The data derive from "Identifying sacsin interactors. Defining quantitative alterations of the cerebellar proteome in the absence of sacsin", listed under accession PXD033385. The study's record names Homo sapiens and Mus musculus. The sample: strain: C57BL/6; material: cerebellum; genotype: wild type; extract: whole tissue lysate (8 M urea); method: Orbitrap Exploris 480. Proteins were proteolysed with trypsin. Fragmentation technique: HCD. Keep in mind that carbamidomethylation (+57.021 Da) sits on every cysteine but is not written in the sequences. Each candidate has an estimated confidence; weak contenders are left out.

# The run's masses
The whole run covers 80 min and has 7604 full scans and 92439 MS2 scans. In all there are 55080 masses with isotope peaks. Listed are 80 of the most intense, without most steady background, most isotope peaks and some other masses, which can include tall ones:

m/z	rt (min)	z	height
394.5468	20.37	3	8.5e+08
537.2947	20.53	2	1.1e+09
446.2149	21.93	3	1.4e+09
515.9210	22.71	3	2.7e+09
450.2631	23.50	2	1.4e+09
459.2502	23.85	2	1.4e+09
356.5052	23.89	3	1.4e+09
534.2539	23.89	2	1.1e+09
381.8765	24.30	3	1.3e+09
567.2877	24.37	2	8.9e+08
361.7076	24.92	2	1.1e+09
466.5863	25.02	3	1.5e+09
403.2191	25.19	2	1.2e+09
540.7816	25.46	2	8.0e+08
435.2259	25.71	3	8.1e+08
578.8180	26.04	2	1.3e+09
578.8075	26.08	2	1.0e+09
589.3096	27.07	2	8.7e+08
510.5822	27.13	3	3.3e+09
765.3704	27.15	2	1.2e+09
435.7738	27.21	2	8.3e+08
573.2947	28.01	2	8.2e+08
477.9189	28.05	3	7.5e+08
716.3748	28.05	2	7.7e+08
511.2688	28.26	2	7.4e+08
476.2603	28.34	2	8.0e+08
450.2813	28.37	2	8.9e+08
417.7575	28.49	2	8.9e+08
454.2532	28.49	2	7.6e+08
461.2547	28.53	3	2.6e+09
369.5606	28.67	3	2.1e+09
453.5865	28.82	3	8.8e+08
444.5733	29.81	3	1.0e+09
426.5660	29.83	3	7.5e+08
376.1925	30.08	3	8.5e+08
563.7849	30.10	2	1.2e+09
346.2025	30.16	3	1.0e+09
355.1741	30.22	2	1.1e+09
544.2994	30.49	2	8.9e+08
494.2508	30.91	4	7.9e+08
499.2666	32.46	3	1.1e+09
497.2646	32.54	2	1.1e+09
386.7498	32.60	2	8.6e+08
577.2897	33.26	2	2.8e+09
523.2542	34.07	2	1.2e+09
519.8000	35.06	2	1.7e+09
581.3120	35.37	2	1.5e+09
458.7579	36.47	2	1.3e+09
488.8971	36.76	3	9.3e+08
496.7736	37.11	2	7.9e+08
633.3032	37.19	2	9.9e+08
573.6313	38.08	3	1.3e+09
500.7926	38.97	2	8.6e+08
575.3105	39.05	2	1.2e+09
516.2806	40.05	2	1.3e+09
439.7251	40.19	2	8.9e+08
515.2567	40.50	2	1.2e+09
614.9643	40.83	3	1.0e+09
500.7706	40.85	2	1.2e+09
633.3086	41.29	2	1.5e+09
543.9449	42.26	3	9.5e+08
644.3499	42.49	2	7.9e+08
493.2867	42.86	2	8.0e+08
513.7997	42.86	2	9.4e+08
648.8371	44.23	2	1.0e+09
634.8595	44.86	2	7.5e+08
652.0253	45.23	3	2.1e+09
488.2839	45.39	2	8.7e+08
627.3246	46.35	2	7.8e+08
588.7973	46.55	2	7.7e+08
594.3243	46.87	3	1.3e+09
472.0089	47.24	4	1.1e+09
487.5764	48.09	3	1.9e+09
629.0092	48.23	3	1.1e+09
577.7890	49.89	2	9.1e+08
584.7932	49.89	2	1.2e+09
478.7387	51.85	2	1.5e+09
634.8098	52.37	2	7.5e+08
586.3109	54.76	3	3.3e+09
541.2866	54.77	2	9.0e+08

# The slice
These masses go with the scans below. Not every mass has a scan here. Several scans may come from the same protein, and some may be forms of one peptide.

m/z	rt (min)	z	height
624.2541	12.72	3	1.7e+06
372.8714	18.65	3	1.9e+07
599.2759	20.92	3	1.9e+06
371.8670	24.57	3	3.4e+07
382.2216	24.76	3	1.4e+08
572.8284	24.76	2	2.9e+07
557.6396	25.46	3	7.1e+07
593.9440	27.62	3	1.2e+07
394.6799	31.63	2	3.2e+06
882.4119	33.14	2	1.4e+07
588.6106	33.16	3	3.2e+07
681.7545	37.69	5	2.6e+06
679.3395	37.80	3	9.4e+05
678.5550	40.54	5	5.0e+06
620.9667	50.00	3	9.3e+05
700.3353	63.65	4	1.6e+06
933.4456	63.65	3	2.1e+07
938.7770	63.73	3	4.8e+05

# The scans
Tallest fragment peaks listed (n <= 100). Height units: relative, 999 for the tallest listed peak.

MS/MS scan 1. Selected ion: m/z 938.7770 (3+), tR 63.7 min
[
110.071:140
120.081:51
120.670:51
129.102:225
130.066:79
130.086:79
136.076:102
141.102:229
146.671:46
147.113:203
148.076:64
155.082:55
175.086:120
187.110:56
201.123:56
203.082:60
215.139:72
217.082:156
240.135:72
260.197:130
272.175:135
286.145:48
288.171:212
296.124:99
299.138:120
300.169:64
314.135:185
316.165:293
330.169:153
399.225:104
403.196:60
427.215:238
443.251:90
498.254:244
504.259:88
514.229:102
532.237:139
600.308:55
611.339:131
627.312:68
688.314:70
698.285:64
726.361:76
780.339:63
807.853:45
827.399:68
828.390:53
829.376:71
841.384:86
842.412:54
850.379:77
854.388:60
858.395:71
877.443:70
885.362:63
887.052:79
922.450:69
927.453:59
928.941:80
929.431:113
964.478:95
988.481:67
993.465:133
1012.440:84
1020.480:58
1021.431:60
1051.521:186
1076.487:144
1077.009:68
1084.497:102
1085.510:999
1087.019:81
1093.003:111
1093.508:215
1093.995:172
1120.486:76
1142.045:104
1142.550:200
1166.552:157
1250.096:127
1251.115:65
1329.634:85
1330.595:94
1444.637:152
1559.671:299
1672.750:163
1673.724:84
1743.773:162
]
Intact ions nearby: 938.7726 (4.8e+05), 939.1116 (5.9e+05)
Interpretation: LW(+15.99)SEIPSEIAIDDYDSSGTSKDEIK
Reliability: moderate
From: Inositol 1,4,5-trisphosphate-gated calcium channel ITPR1 (Itpr1, P11881), if the peptide is right
Explained peaks:
1085.510: y20(2+)
1559.671: y14
316.165: b2
498.254: int(PSEIA)
427.215: int(SEIP)
129.102: y1-18
288.171: a2
147.113: y1
1142.550: y21(2+) iso1
1051.521: y10
314.135: int(PSE)
1672.750: y15
1743.773: y16
1166.552: y11
217.082: int(SE)
1444.637: y13
1076.487: y20-18(2+)
532.237: b4
993.465: y18(2+)
611.339: int(PSEIAI)
260.197: y2
1250.096: y23(2+)
1142.045: y21(2+)
136.076: imm Y
514.229: b4-18
296.124: int(PSE-18)
964.478: y9
504.259: y4
1329.634: y12
928.941: y17(2+)
130.086: y1-17
1077.009: y20-17(2+)
627.312: b5-18
780.339: y14(2+)
403.196: b3

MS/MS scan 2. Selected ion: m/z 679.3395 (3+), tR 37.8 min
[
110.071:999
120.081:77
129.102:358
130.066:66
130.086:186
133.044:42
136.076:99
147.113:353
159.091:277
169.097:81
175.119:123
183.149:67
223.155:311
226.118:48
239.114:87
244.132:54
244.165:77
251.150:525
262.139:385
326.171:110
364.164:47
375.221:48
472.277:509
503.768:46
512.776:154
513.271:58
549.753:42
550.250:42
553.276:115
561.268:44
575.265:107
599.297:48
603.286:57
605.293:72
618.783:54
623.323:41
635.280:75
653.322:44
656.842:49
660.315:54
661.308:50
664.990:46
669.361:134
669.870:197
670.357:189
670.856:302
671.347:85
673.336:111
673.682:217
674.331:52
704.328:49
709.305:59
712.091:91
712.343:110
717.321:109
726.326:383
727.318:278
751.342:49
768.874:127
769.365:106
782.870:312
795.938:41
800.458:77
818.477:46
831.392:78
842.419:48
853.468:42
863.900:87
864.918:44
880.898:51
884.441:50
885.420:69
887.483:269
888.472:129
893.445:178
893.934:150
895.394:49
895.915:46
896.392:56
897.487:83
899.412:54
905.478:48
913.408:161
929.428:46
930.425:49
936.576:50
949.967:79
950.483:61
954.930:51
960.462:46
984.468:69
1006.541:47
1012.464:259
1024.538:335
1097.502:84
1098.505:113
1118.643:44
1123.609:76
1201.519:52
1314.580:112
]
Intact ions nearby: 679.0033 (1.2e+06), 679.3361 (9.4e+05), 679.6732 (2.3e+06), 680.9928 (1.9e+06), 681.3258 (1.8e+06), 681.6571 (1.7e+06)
Interpretation: HLCTNTWVHSTNIPIDK
Reliability: very high
From: Inositol 1,4,5-trisphosphate-gated calcium channel ITPR1 (Itpr1, P11881)
Explained peaks:
110.071: imm H
251.150: b2
472.277: y4
262.139: y2
726.326: b12(2+)
129.102: y1-18
147.113: y1
1024.538: y9
782.870: b13(2+)
223.155: a2
727.318: b6
159.091: imm W
887.483: y8
1012.464: b8
130.086: y1-17
512.776: y9(2+)
673.336: p-18(3+)
326.171: int(PID)
717.321: b12-18(2+)
575.265: b9(2+)
949.967: y16(2+)
831.392: b14(2+)
800.458: y7
1123.609: y10
984.468: a8
709.305: b6-18
618.783: b10(2+)
244.132: y2-18
895.394: b7-18
375.221: y3
364.164: b6(2+)
503.768: y9-18(2+)
133.044: imm C(cam)

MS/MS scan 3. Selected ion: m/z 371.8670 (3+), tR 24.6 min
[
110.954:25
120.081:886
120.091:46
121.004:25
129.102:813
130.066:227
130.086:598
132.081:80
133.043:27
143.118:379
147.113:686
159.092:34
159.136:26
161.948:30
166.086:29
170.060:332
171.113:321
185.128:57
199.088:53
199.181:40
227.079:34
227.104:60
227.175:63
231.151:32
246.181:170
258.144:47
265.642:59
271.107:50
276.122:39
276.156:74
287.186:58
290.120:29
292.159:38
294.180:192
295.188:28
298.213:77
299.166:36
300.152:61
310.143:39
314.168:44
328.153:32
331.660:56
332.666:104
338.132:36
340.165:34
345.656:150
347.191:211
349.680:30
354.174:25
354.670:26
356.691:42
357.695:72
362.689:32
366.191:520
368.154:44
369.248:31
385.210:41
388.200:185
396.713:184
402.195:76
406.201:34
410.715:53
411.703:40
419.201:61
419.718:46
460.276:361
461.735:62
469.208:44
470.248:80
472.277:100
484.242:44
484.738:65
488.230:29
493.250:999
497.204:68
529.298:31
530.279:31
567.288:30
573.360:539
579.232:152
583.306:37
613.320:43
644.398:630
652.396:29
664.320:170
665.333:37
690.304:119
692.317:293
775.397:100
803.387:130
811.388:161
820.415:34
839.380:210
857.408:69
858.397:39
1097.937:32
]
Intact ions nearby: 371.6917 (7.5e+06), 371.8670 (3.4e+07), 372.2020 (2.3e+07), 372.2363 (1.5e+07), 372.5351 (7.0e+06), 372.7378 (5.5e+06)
Interpretation: KFRDCLFK
Reliability: very high
From: Inositol 1,4,5-trisphosphate-gated calcium channel ITPR1 (Itpr1, P11881) (or a close relative)
Explained peaks:
493.250: y7(2+)
120.081: imm F
129.102: y1-18
147.113: y1
130.086: y1-17
366.191: p-17(3+)
294.180: y2
664.320: y5-18
579.232: int(FRDC)
345.656: b5-17(2+)
803.387: b6-17
690.304: b5-17
332.666: y5-18(2+)
402.195: b6-17(2+)
484.738: y7-17(2+)
419.201: int(FRD)
265.642: b4-17(2+)
410.715: b6(2+)
419.718: y6(2+)
484.242: b7(2+)
820.415: b6
530.279: b4-17
529.298: b4-18
567.288: y4
133.043: imm C(cam)
354.174: b5(2+)

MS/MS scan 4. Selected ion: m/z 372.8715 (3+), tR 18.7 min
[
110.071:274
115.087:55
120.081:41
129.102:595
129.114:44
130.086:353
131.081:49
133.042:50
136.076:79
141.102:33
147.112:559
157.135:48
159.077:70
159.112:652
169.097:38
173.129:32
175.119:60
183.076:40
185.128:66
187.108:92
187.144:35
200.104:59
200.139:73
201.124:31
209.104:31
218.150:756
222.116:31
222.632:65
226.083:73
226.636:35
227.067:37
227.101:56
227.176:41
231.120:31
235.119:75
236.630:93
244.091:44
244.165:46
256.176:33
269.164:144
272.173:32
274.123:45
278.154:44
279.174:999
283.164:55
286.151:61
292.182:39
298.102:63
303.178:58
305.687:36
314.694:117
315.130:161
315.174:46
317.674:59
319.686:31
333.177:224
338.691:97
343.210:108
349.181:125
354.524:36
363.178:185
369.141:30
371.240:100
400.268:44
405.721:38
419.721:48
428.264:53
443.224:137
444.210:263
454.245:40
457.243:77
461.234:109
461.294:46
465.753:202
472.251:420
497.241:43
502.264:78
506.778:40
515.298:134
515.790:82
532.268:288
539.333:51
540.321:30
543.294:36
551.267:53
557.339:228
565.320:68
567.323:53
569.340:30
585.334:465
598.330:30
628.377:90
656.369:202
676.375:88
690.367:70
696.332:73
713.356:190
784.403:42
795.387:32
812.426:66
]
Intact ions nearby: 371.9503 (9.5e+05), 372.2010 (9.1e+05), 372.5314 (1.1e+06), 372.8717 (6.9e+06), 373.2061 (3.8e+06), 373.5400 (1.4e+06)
Interpretation: SVRELAQDAK
Reliability: very high
From: Inositol 1,4,5-trisphosphate-gated calcium channel ITPR1 (Itpr1, P11881)
Explained peaks:
218.150: y2
159.112: a2
129.102: y1-18
147.112: y1
585.334: b5
472.251: b4
130.086: y1-17
532.268: y5
444.210: y4-17
557.339: a5
333.177: y3
656.369: b6
465.753: y8(2+)
315.130: int(AQD)
443.224: y4-18
461.234: y4
343.210: b3
236.630: b4(2+)
187.108: b2
628.377: a6
457.243: y8-17(2+)
200.139: y2-18
185.128: int(LA)
286.151: int(RE)
200.104: int(AQ)
567.323: b5-18
157.135: int(LA-28)
129.114: imm R
244.091: int(QD)
454.245: b4-18
506.778: y9-17(2+)
169.097: b2-18
256.176: int(VR)
201.124: y2-17
222.116: y4-18(2+)
319.686: b6-18(2+)
231.120: y4(2+)

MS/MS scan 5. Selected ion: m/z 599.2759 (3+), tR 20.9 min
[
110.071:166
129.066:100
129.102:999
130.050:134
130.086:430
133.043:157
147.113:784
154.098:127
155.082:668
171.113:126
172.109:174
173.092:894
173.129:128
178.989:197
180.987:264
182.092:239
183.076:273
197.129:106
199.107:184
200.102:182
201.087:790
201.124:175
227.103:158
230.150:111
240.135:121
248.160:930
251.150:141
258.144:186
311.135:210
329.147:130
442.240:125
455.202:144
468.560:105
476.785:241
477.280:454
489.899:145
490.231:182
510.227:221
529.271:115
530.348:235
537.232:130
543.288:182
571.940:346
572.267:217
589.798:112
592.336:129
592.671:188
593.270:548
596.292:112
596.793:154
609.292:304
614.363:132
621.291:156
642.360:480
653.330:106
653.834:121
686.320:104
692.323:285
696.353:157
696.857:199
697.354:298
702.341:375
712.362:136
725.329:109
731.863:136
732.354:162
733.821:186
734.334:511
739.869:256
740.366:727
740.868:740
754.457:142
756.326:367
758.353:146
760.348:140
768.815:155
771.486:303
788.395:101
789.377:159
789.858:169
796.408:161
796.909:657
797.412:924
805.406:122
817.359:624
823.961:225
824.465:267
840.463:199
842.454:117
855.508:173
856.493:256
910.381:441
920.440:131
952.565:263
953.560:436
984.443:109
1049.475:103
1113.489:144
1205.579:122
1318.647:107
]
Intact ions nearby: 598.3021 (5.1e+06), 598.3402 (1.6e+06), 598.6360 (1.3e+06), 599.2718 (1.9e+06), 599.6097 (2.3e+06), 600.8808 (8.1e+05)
Interpretation: QAEPEKEDIM(+15.99)VM(+15.99)DTK
Reliability: very high
From: Inositol 1,4,5-trisphosphate-gated calcium channel ITPR1 (Itpr1, P11881)
Explained peaks:
129.102: y1-18
248.160: y2
173.092: y3-18(2+)
147.113: y1
593.270: p-18(3+)
734.334: y12(2+)
910.381: b8-17
130.086: y1-17
702.341: y12-64(2+)
756.326: y6
609.292: y5
692.323: y6-64
183.076: b2-17
182.092: b2-18
510.227: y4
311.135: b3-18
200.102: b2
490.231: y12(3+) iso1
172.109: a2
789.858: y13-18(2+)
621.291: y10(2+)
489.899: y12(3+)
455.202: b8-18(2+)
1113.489: y9
920.440: y8-64
329.147: b3
537.232: b5-18
230.150: y2-18
984.443: y8
725.329: y12-18(2+)
1049.475: y9-64

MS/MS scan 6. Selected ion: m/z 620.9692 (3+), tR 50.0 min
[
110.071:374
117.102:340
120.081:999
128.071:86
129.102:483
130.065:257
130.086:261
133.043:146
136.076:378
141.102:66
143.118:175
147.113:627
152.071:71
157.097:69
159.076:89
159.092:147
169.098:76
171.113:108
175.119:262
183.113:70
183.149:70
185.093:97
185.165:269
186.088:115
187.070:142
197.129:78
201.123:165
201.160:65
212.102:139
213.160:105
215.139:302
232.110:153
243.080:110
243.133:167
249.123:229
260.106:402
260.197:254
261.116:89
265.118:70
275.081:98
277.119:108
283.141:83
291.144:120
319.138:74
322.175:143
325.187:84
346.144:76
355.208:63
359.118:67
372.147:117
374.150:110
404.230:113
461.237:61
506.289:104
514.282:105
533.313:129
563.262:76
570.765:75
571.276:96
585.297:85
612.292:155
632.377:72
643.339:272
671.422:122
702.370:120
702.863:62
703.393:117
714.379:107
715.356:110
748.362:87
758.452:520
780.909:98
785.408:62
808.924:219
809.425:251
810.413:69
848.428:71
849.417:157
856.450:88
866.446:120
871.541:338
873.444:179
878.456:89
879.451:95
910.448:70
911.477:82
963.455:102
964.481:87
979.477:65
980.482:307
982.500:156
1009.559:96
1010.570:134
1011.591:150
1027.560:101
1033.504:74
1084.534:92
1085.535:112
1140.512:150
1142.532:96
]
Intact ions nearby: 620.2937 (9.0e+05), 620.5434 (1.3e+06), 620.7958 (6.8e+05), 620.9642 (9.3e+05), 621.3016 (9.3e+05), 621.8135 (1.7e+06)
Interpretation: GGGFLPM(+15.99)TPMAAAPEGNVK
Reliability: moderate
Close rivals: GGGFLPMTPM(+15.99)AAAPEGNVK (very low)
The site of the modification is ambiguous.
From: Inositol 1,4,5-trisphosphate-gated calcium channel ITPR1 (Itpr1, P11881)
Explained peaks (first sequence):
120.081: imm F
147.113: y1
129.102: y1-18
643.339: y6
130.086: y1-17
322.175: y6(2+)
291.144: a4
1085.535: y11 iso1
715.356: y14(2+)
714.379: y7
1084.534: y11
856.450: y9
319.138: b4
810.413: b9-64
785.408: y8

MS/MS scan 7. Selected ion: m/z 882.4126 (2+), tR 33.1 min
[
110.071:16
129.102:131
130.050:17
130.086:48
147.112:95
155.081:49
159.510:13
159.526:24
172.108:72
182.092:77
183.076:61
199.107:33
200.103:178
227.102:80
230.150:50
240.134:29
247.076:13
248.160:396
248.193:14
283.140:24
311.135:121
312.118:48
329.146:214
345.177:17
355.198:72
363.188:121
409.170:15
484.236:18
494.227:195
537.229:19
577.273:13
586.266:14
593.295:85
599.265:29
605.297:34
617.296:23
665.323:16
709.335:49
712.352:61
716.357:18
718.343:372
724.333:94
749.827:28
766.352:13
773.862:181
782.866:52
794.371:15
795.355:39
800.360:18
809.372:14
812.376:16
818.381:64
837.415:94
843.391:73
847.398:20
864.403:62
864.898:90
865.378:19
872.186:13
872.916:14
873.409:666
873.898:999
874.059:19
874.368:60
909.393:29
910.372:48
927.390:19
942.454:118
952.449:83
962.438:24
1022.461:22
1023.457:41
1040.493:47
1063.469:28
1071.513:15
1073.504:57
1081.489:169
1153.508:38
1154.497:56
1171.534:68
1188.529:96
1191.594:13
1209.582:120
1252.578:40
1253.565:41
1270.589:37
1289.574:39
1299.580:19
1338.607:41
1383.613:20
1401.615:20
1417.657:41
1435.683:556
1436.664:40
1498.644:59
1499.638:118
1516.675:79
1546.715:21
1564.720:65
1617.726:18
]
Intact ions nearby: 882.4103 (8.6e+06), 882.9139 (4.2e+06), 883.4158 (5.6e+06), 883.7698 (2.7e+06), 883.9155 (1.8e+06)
Against scan 5, this peptide measures about 32.00 Da lighter. The peaks in common include scan 5's b2, b3, y1 and y2. Shifted by that mass, divided by the ion's charge: scan 5's y6 to 724.333, y8 to 952.449, y9 to 1081.489, y10(2+) to 605.297, y12(2+) to 718.343.
Interpretation: QAEPEKEDIMVMDTK
Reliability: very high
From: Inositol 1,4,5-trisphosphate-gated calcium channel ITPR1 (Itpr1, P11881)
Explained peaks:
873.898: p-17(2+)
873.409: p-18(2+)
1435.683: y12
248.160: y2
718.343: y12(2+)
329.146: b3
494.227: y4
773.862: y13-18(2+)
200.103: b2
1081.489: y9
129.102: y1-18
363.188: y3
311.135: b3-18
1209.582: y10
1499.638: b13-17
147.112: y1
724.333: y6
837.415: y7
593.295: y5
952.449: y8
227.102: int(EP)
1516.675: b13
182.092: b2-18
172.108: a2
355.198: int(PEK)
1171.534: b10
1564.720: y13
818.381: y14(2+)
183.076: b2-17
712.352: int(PEKEDI)
1498.644: b13-18
1154.497: b10-17
782.866: y13(2+)
230.150: y2-18
709.335: y12-18(2+)
910.372: b8-17
312.118: b3-17
130.086: y1-17
1040.493: b9
1338.607: y11
1023.457: b9-17
1253.565: b11-17
1417.657: y12-18
1252.578: b11-18
795.355: b7-17
1153.508: b10-18
1270.589: b11
605.297: y10(2+)
199.107: int(EP-28)
599.265: int(PEKED)
909.393: b8-18
1063.469: y9-18
749.827: b13-18(2+)
1546.715: y13-18
1383.613: b12-18
537.229: b5-18
484.236: int(EPEK)
800.360: b14-18(2+)
1617.726: b14
345.177: y3-18
665.323: b6-18
812.376: b7
794.371: b7-18
409.170: b4-17
586.266: b10(2+)
247.076: int(MD)

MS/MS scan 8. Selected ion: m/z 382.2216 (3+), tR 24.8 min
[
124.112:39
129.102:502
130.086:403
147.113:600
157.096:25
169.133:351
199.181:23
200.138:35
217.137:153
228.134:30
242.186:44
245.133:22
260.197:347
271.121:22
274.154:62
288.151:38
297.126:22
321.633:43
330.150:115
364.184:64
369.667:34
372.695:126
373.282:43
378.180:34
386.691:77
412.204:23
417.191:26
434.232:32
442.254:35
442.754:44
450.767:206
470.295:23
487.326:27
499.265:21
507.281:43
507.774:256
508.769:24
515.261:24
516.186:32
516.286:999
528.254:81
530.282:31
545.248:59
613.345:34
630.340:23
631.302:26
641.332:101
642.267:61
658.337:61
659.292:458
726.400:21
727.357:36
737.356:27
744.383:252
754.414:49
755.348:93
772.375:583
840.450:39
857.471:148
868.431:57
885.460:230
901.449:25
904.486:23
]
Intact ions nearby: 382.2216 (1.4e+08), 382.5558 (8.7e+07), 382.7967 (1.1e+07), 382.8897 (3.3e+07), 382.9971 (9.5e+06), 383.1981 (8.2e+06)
Interpretation: LMREQNILK
Reliability: very high
From: Inositol 1,4,5-trisphosphate-gated calcium channel ITPR1 (Itpr1, P11881) (or a close relative)
Explained peaks:
516.286: y8(2+)
147.113: y1
772.375: b6
129.102: y1-18
130.086: y1-17
260.197: y2
507.774: y8-17(2+)
744.383: a6
885.460: b7
450.767: y7(2+)
217.137: a2
857.471: a7
755.348: b6-17
528.254: int(REQN)
386.691: b6(2+)
658.337: b5
545.248: int(MREQ)
868.431: b7-17
242.186: y2-18
507.281: y8-18(2+)
373.282: y3
288.151: int(MR)
200.138: int(NI-28)
442.254: y7-17(2+)
378.180: b6-17(2+)
434.232: b7-18(2+)
530.282: b4
228.134: int(NI)
487.326: y4
417.191: int(MRE)
630.340: a5
470.295: y4-17
245.133: b2

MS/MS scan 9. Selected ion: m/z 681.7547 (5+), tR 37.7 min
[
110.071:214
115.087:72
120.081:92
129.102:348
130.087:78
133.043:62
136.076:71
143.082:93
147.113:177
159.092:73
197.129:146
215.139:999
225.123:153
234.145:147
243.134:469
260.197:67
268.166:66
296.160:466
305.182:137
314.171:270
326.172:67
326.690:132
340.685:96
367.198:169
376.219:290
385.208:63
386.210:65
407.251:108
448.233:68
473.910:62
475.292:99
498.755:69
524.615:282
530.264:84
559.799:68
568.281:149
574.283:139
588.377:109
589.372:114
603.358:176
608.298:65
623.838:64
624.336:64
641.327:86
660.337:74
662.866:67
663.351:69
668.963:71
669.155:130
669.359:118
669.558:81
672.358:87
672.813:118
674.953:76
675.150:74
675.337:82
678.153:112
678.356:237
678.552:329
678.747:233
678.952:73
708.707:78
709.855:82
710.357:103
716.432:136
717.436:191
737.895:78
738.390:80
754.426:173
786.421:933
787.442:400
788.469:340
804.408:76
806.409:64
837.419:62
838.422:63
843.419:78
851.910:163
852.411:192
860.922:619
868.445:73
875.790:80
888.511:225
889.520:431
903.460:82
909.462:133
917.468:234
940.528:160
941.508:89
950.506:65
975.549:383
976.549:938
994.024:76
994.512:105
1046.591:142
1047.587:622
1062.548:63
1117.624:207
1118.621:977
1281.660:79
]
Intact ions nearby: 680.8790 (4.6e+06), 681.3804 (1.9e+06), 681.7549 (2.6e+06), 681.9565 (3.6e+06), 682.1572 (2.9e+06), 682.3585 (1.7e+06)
Interpretation: LRHLCTNTWVHSTNIPIDKEEEKPVM(+15.99)LK
Reliability: very high
From: Inositol 1,4,5-trisphosphate-gated calcium channel ITPR1 (Itpr1, P11881)
Explained peaks:
786.421: y13(2+)
860.922: b14(2+)
129.102: y1-18
678.552: p-17(5+) iso1
524.615: y13(3+)
678.356: p-17(5+)
917.468: b15(2+)
678.747: p-17(5+) iso2
110.071: imm H
852.411: b14-17(2+)
147.113: y1
603.358: y5
754.426: y13-64(2+)
851.910: b14-18(2+)
574.283: b14(3+)
678.153: p-18(5+)
407.251: b3
710.357: b11(2+) iso1
340.685: b5(2+)
941.508: y16-18(2+)
641.327: b10(2+)
709.855: b11(2+)
738.390: y12(2+) iso1
1281.660: b10
737.895: y12(2+)
130.087: y1-17
708.707: y18(3+)
994.024: y17(2+)
159.092: imm W
678.952: p-17(5+) iso3
498.755: b8(2+)
448.233: b7(2+)
559.799: y9(2+)
326.172: int(PID)
260.197: y2
950.506: y16(2+)
624.336: y10(2+) iso1
623.838: y10(2+)
1062.548: y18(2+)
133.043: imm C(cam)
Another precursor seems to contribute: EIAASTAQLVAASK (2+, m/z 680.38): y2 234.145, b2 243.134, y3 305.182, b3 314.171, y4 376.219, b4 385.208, y7 716.432, y9 888.511, y10 975.549, y11 1046.591, y12 1117.624

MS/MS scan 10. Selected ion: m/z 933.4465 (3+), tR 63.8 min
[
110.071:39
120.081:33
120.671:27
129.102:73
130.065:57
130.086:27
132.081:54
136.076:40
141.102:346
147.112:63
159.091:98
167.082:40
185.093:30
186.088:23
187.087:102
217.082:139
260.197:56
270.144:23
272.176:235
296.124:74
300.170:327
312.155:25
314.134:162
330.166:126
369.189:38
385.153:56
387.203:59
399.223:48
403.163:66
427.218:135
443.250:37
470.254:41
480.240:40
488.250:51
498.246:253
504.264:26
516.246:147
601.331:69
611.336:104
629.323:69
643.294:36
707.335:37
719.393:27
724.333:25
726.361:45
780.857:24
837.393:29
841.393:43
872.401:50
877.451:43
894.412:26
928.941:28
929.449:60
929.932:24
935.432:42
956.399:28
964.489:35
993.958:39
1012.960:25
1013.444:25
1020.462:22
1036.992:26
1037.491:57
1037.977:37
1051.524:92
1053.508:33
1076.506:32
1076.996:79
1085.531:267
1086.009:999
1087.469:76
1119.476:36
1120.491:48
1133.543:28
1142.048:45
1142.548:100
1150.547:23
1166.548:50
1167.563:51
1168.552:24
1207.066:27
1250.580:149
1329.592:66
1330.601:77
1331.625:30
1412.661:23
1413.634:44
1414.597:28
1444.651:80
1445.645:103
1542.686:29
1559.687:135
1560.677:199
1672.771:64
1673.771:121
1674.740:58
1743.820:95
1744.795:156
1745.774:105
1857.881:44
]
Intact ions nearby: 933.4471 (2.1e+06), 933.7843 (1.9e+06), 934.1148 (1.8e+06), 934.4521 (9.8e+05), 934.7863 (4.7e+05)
Interpretation: LWSEIPSEIAIDDYDSSGTSKDEIK
Reliability: very high
From: Inositol 1,4,5-trisphosphate-gated calcium channel ITPR1 (Itpr1, P11881)
Explained peaks:
300.170: b2
272.176: a2
1560.677: y14 iso1
314.134: int(PSE)
516.246: b4
1559.687: y14
427.218: int(SEIP)
330.166: int(SEI)
1673.771: y15 iso1
611.336: int(PSEIAI)
1445.645: y13 iso1
1142.548: y21(2+) iso1
159.091: imm W
1743.820: y16
1051.524: y10
1444.651: y13
1076.996: y20-17(2+)
1330.601: y12 iso1
296.124: int(PSE-18)
129.102: y1-18
629.323: b5
601.331: a5
1329.592: y12
403.163: int(WSE)
1672.771: y15
147.112: y1
929.449: y17(2+) iso1
387.203: b3
1037.491: y19(2+) iso1
260.197: y2
385.153: int(WSE-18)
488.250: a4
1166.548: y11
872.401: y16(2+)
1142.048: y21(2+)
877.451: y8
136.076: imm Y
369.189: b3-18
964.489: y9
1076.506: y20-18(2+)
928.941: y17(2+)
1133.543: y21-17(2+)
719.393: y6
130.086: y1-17
1036.992: y19(2+)
504.264: y4
312.155: int(SEI-18)

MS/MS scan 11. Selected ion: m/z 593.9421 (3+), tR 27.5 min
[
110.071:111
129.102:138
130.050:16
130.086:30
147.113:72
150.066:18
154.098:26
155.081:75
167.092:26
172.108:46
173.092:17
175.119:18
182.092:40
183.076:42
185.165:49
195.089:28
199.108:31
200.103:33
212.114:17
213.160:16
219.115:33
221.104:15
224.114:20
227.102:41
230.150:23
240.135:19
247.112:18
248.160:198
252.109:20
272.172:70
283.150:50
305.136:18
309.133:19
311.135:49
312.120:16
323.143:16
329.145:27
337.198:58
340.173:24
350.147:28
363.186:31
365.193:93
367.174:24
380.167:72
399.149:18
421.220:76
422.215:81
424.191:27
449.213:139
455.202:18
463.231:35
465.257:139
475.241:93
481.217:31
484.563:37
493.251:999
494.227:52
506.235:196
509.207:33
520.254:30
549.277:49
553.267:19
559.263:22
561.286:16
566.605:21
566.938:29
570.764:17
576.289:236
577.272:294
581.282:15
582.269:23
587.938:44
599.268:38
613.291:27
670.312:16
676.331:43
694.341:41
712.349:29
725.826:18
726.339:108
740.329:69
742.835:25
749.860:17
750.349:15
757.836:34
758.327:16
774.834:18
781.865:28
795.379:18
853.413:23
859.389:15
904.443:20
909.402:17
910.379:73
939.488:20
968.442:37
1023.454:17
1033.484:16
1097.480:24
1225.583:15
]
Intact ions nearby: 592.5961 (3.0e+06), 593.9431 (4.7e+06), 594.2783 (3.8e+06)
Compared with scan 5, this peptide measures about 16.00 Da lighter. Shared peaks include scan 5's b2, b3, y1 and y2. Moved by the same mass, divided by the ion's charge: that scan's y4 to 494.227, y6 to 740.329, y8 to 968.442, y9 to 1097.480, y10(2+) to 613.291.
Interpretation: QAEPEKEDIM(+15.99)VMDTK
Reliability: high
From: Inositol 1,4,5-trisphosphate-gated calcium channel ITPR1 (Itpr1, P11881)
Explained peaks:
248.160: y2
129.102: y1-18
726.339: y12(2+)
910.379: b8-17
147.113: y1
740.329: y6
494.227: y4
311.135: b3-18
172.108: a2
587.938: p-18(3+)
676.331: y6-64
183.076: b2-17
694.341: y12-64(2+)
182.092: b2-18
599.268: int(PEKED)
968.442: y8
484.563: y12(3+)
757.836: b13-18(2+)
200.103: b2
363.186: y3
130.086: y1-17
712.349: int(PEKEDI)
781.865: y13-18(2+)
329.145: b3
613.291: y10(2+)
1097.480: y9
853.413: y7
230.150: y2-18
904.443: y8-64
455.202: b8-18(2+)
173.092: y3-18(2+)
909.402: b8-18
1023.454: b9-17
312.120: b3-17
1033.484: y9-64
758.327: b13-17(2+)
1225.583: y10

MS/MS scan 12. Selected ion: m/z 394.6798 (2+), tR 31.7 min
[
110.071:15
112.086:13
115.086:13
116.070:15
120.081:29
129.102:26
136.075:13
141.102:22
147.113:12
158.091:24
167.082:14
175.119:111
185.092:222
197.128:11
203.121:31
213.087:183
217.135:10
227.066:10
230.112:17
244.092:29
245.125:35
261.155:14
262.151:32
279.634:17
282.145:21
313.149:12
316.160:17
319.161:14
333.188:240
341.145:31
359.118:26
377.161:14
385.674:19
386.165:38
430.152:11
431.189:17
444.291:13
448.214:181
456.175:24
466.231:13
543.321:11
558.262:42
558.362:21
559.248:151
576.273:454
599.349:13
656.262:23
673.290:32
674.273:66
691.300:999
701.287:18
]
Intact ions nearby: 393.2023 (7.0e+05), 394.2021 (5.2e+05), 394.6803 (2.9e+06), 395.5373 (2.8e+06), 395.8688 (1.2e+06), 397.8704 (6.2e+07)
Interpretation: PDQDASR
Reliability: very high
From: Inositol 1,4,5-trisphosphate-gated calcium channel ITPR1 (Itpr1, P11881)
Explained peaks:
691.300: y6
576.273: y5
333.188: y3
185.092: a2
213.087: b2
448.214: y4
559.248: y5-17
175.119: y1
674.273: y6-17
558.262: y5-18
386.165: p-17(2+)
245.125: y2-17
262.151: y2
673.290: y6-18
341.145: b3
244.092: int(DQ)
359.118: int(DQD)
456.175: b4
158.091: y1-17
385.674: p-18(2+)
279.634: y5-18(2+)
431.189: y4-17
316.160: y3-17
112.086: imm R-17
313.149: a3

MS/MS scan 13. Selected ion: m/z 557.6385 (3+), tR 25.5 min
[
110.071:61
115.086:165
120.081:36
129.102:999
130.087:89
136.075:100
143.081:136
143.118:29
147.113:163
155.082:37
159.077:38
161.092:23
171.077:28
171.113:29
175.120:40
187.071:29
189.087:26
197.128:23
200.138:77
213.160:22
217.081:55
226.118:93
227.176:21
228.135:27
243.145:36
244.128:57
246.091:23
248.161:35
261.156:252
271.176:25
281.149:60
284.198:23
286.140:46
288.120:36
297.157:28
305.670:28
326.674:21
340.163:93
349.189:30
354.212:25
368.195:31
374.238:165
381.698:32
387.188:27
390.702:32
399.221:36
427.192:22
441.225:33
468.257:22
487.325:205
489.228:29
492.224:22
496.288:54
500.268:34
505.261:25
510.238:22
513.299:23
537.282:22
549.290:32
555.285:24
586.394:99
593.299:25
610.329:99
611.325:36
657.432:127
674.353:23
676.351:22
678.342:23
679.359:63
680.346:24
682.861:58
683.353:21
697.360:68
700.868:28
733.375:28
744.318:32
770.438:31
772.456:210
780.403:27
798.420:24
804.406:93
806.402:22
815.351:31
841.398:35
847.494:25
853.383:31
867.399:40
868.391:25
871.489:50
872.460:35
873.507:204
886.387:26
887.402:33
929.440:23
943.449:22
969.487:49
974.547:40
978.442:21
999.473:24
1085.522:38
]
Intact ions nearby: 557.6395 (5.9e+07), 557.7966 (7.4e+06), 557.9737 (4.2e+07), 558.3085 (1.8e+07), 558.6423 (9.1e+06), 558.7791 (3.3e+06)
Interpretation: AAKPGANSTTDAVLLNK
Reliability: very high
From: Inositol 1,4,5-trisphosphate-gated calcium channel ITPR1 (Itpr1, P11881)
Explained peaks:
129.102: y1-18
261.156: y2
772.456: y7
487.325: y4
873.507: y8
374.238: y3
115.086: a2
147.113: y1
143.081: b2
657.432: y6
610.329: b7
586.394: y5
340.163: int(PGAN)
226.118: int(PGA)
130.087: y1-17
200.138: int(AK)
697.360: b8
679.359: b8-18
244.128: y2-17
217.081: int(TD)
496.288: b6
286.140: int(DAV)
974.547: y9
159.077: int(DA-28)
1085.522: b12
155.082: int(PG)
243.145: y2-18
288.120: int(TDA)
399.221: int(DAVL)
441.225: b10-18(2+)
390.702: b9-18(2+)
349.189: b8(2+)
187.071: int(DA)
143.118: int(AV-28)
171.113: int(AV)
700.868: y14(2+)
171.077: int(ST-18)
297.157: b7-17(2+)
305.670: b7(2+)
387.188: int(TDAV)
780.403: b9-18
228.135: int(LN)
189.087: int(ST)
271.176: b3
354.212: int(AKPG)
593.299: b7-17
680.346: b8-17
798.420: b9
284.198: int(AVL)
161.092: int(ST-28)
213.160: int(VL)
427.192: int(PGANS)
227.176: int(LL)

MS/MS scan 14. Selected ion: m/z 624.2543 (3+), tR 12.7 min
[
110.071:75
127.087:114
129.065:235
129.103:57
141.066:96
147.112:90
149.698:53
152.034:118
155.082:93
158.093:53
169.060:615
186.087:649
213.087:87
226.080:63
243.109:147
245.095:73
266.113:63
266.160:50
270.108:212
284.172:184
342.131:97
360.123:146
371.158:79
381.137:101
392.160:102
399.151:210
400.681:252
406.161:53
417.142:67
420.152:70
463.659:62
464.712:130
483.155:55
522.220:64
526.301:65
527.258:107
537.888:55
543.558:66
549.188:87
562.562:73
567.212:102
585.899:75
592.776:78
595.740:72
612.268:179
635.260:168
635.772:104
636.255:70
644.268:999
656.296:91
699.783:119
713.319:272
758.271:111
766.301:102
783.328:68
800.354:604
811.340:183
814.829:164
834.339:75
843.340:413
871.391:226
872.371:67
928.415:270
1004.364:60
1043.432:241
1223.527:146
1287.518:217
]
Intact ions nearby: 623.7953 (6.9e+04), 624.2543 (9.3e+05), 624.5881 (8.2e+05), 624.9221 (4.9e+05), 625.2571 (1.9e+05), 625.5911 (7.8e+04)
Interpretation: GQGPDEPM(+15.99)DGASGENEHK
Reliability: very high
From: Inositol 1,4,5-trisphosphate-gated calcium channel ITPR1 (Itpr1, P11881)
Explained peaks:
644.268: y12(2+)
186.087: b2
169.060: b2-17
800.354: y7
843.340: y16(2+)
713.319: y6
928.415: y9
400.681: y7(2+)
1043.432: y10
129.065: int(GA)
871.391: y8
1287.518: y12
270.108: int(GPD)
399.151: int(GPDE)
284.172: y2
811.340: y16-64(2+)
612.268: y12-64(2+)
635.260: y12-18(2+)
814.829: y15(2+)
243.109: b3
1223.527: y12-64
360.123: int(PM(+15.99)D)
464.712: y9(2+)
699.783: y13-18(2+)
127.087: int(GP-28)
527.258: y4
567.212: b6-17
766.301: y14(2+)
342.131: int(PDE)
155.082: int(GP)
656.296: y5
147.112: y1
213.087: int(PD)
834.339: y16-18(2+)
110.071: imm H
245.095: int(PM(+15.99))
562.562: y16(3+)
595.740: y11(2+)
783.328: y7-17
417.142: int(PM(+15.99)DG)
543.558: y15(3+)
522.220: y10(2+)
226.080: b3-17
129.103: y1-18
158.093: a2
266.160: y2-18

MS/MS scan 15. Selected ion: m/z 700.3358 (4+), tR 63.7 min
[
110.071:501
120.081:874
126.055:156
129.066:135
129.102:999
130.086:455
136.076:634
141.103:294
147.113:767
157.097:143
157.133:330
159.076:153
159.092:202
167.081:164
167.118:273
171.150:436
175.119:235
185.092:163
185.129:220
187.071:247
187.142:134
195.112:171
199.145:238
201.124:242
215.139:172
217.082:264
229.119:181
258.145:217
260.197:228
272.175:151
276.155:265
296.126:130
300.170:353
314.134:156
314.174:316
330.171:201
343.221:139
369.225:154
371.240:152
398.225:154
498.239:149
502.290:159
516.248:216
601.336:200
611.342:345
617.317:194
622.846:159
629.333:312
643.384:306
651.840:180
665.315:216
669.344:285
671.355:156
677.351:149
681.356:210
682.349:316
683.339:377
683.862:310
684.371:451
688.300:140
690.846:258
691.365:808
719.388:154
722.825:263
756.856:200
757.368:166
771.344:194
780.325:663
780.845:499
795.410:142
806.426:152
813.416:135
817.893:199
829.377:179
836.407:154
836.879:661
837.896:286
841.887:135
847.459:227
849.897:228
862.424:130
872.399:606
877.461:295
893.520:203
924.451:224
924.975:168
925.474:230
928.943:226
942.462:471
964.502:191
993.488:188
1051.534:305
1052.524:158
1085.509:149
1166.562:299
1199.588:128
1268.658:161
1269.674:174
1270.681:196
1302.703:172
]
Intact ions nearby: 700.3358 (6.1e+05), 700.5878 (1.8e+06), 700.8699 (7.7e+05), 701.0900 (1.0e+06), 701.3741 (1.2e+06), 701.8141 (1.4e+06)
The same neutral mass as scan 10, at another charge and at about the same time. Recurring here: scan 10's y2, y6, y8, y9, y10, y11, y16(2+) and y17(2+).
Interpretation: LWSEIPSEIAIDDYDSSGTSKDEIK
Reliability: very high
From: Inositol 1,4,5-trisphosphate-gated calcium channel ITPR1 (Itpr1, P11881)
Explained peaks:
129.102: y1-18
147.113: y1
780.325: y14(2+)
836.879: y15(2+)
136.076: imm Y
872.399: y16(2+)
942.462: b8
130.086: y1-17
300.170: b2
611.342: int(PSEIAI)
314.174: int(EIA)
629.333: b5
1051.534: y10
1166.562: y11
877.461: y8
722.825: y13(2+)
260.197: y2
928.943: y17(2+)
924.451: b8-18
665.315: y12(2+)
516.248: b4
159.092: imm W
601.336: a5
771.344: y14-18(2+)
964.502: y9
314.134: int(PSE)
719.388: y6
272.175: a2
498.239: b4-18
1085.509: y20(2+)
795.410: b7-18
813.416: b7
296.126: int(PSE-18)

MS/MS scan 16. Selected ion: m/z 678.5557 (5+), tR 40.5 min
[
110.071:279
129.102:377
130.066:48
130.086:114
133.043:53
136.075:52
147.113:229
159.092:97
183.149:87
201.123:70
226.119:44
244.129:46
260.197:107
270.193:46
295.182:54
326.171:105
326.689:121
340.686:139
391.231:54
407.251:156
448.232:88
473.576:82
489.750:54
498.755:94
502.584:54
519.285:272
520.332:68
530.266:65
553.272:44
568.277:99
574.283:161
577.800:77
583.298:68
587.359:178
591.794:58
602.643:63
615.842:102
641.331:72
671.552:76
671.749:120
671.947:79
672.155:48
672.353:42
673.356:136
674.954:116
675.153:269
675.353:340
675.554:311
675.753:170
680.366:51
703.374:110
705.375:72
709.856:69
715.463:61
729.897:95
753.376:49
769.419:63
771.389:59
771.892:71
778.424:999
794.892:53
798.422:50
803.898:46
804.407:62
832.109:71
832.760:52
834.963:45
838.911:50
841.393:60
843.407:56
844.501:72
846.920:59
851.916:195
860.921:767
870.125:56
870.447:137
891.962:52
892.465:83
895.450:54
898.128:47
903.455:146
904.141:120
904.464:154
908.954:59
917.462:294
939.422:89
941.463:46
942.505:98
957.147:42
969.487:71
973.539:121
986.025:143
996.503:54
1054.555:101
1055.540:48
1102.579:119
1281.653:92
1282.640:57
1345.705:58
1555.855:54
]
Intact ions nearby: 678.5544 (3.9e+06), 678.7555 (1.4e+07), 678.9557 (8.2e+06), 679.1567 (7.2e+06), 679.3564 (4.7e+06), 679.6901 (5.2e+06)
Against scan 9, the neutral mass is about 15.99 Da lighter. Recurring here: that scan's b10, b10(2+), b11(2+), b14(2+), b14(3+), b15(2+), y1 and y2. Shifted by that mass, divided by the ion's charge: that scan's y5 to 587.359, y10(2+) to 615.842, y12(2+) to 729.897, y13(2+) to 778.424, y13(3+) to 519.285.
Interpretation: LRHLCTNTWVHSTNIPIDKEEEKPVMLK
Reliability: very high
From: Inositol 1,4,5-trisphosphate-gated calcium channel ITPR1 (Itpr1, P11881)
Explained peaks:
778.424: y13(2+)
860.921: b14(2+)
129.102: y1-18
675.353: p-17(5+) iso1
675.554: p-17(5+) iso2
917.462: b15(2+)
110.071: imm H
519.285: y13(3+)
675.153: p-17(5+)
147.113: y1
851.916: b14-18(2+)
587.359: y5
675.753: p-17(5+) iso3
574.283: b14(3+)
407.251: b3
986.025: y17(2+)
340.686: b5(2+)
673.356: y11(2+)
973.539: y8
1102.579: y9
674.954: p-18(5+)
130.086: y1-17
703.374: y18(3+)
260.197: y2
326.171: int(PID)
615.842: y10(2+)
1054.555: y18(2+)
942.505: y16(2+)
159.092: imm W
729.897: y12(2+)
498.755: b8(2+)
1281.653: b10
448.232: b7(2+)
473.576: b11(3+)
641.331: b10(2+)
844.501: y7
832.109: y21(3+)
709.856: b11(2+)
520.332: b4
769.419: y13-18(2+)
804.407: b13(2+) iso1
908.954: b15-17(2+)
591.794: b9(2+)
1345.705: y11
870.125: y22(3+)
996.503: b8
1555.855: y13
502.584: b12(3+)
489.750: b8-18(2+)
895.450: b7
133.043: imm C(cam)
794.892: b13-18(2+)
680.366: b5
798.422: y20(3+)
753.376: b12(2+)
270.193: b2
803.898: b13(2+)
244.129: int(DK)
834.963: y14(2+)
957.147: y24(3+)

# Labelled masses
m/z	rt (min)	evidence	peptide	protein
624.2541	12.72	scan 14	GQGPDEPM(+15.99)DGASGENEHK	Itpr1
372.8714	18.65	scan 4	SVRELAQDAK	Itpr1
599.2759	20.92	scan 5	QAEPEKEDIM(+15.99)VM(+15.99)DTK	Itpr1
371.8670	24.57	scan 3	KFRDCLFK	Itpr1 (or a close relative)
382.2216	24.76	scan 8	LMREQNILK	Itpr1 (or a close relative)
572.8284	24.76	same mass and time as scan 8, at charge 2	LMREQNILK	Itpr1 (or a close relative)
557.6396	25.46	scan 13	AAKPGANSTTDAVLLNK	Itpr1
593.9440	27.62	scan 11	QAEPEKEDIM(+15.99)VMDTK	Itpr1
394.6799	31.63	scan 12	PDQDASR	Itpr1
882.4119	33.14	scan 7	QAEPEKEDIMVMDTK	Itpr1
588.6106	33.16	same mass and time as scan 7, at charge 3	QAEPEKEDIMVMDTK	Itpr1
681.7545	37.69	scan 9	LRHLCTNTWVHSTNIPIDKEEEKPVM(+15.99)LK	Itpr1
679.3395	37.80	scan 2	HLCTNTWVHSTNIPIDK	Itpr1
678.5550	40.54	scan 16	LRHLCTNTWVHSTNIPIDKEEEKPVMLK	Itpr1
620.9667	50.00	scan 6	GGGFLPM(+15.99)TPMAAAPEGNVK (site uncertain)	Itpr1
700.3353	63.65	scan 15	LWSEIPSEIAIDDYDSSGTSKDEIK	Itpr1
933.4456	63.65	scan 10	LWSEIPSEIAIDDYDSSGTSKDEIK	Itpr1
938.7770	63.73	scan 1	LW(+15.99)SEIPSEIAIDDYDSSGTSKDEIK (uncertain)	Itpr1, if the peptide is right

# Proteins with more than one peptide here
- Scans 2, 3, 4, 5, 6, 7, 8, 9, 10, 11, 12, 13, 14, 15 and 16: 11 peptides of Inositol 1,4,5-trisphosphate-gated calcium channel ITPR1 (Itpr1, P11881). These scans cover residues 52-59, 75-91, 335-341, 390-417, 509-517, 711-720, 806-830, 938-971 and 1136-1153 of its 2749 residues. 2 of the peptides could also come from a close relative. Scan 1 may belong here too.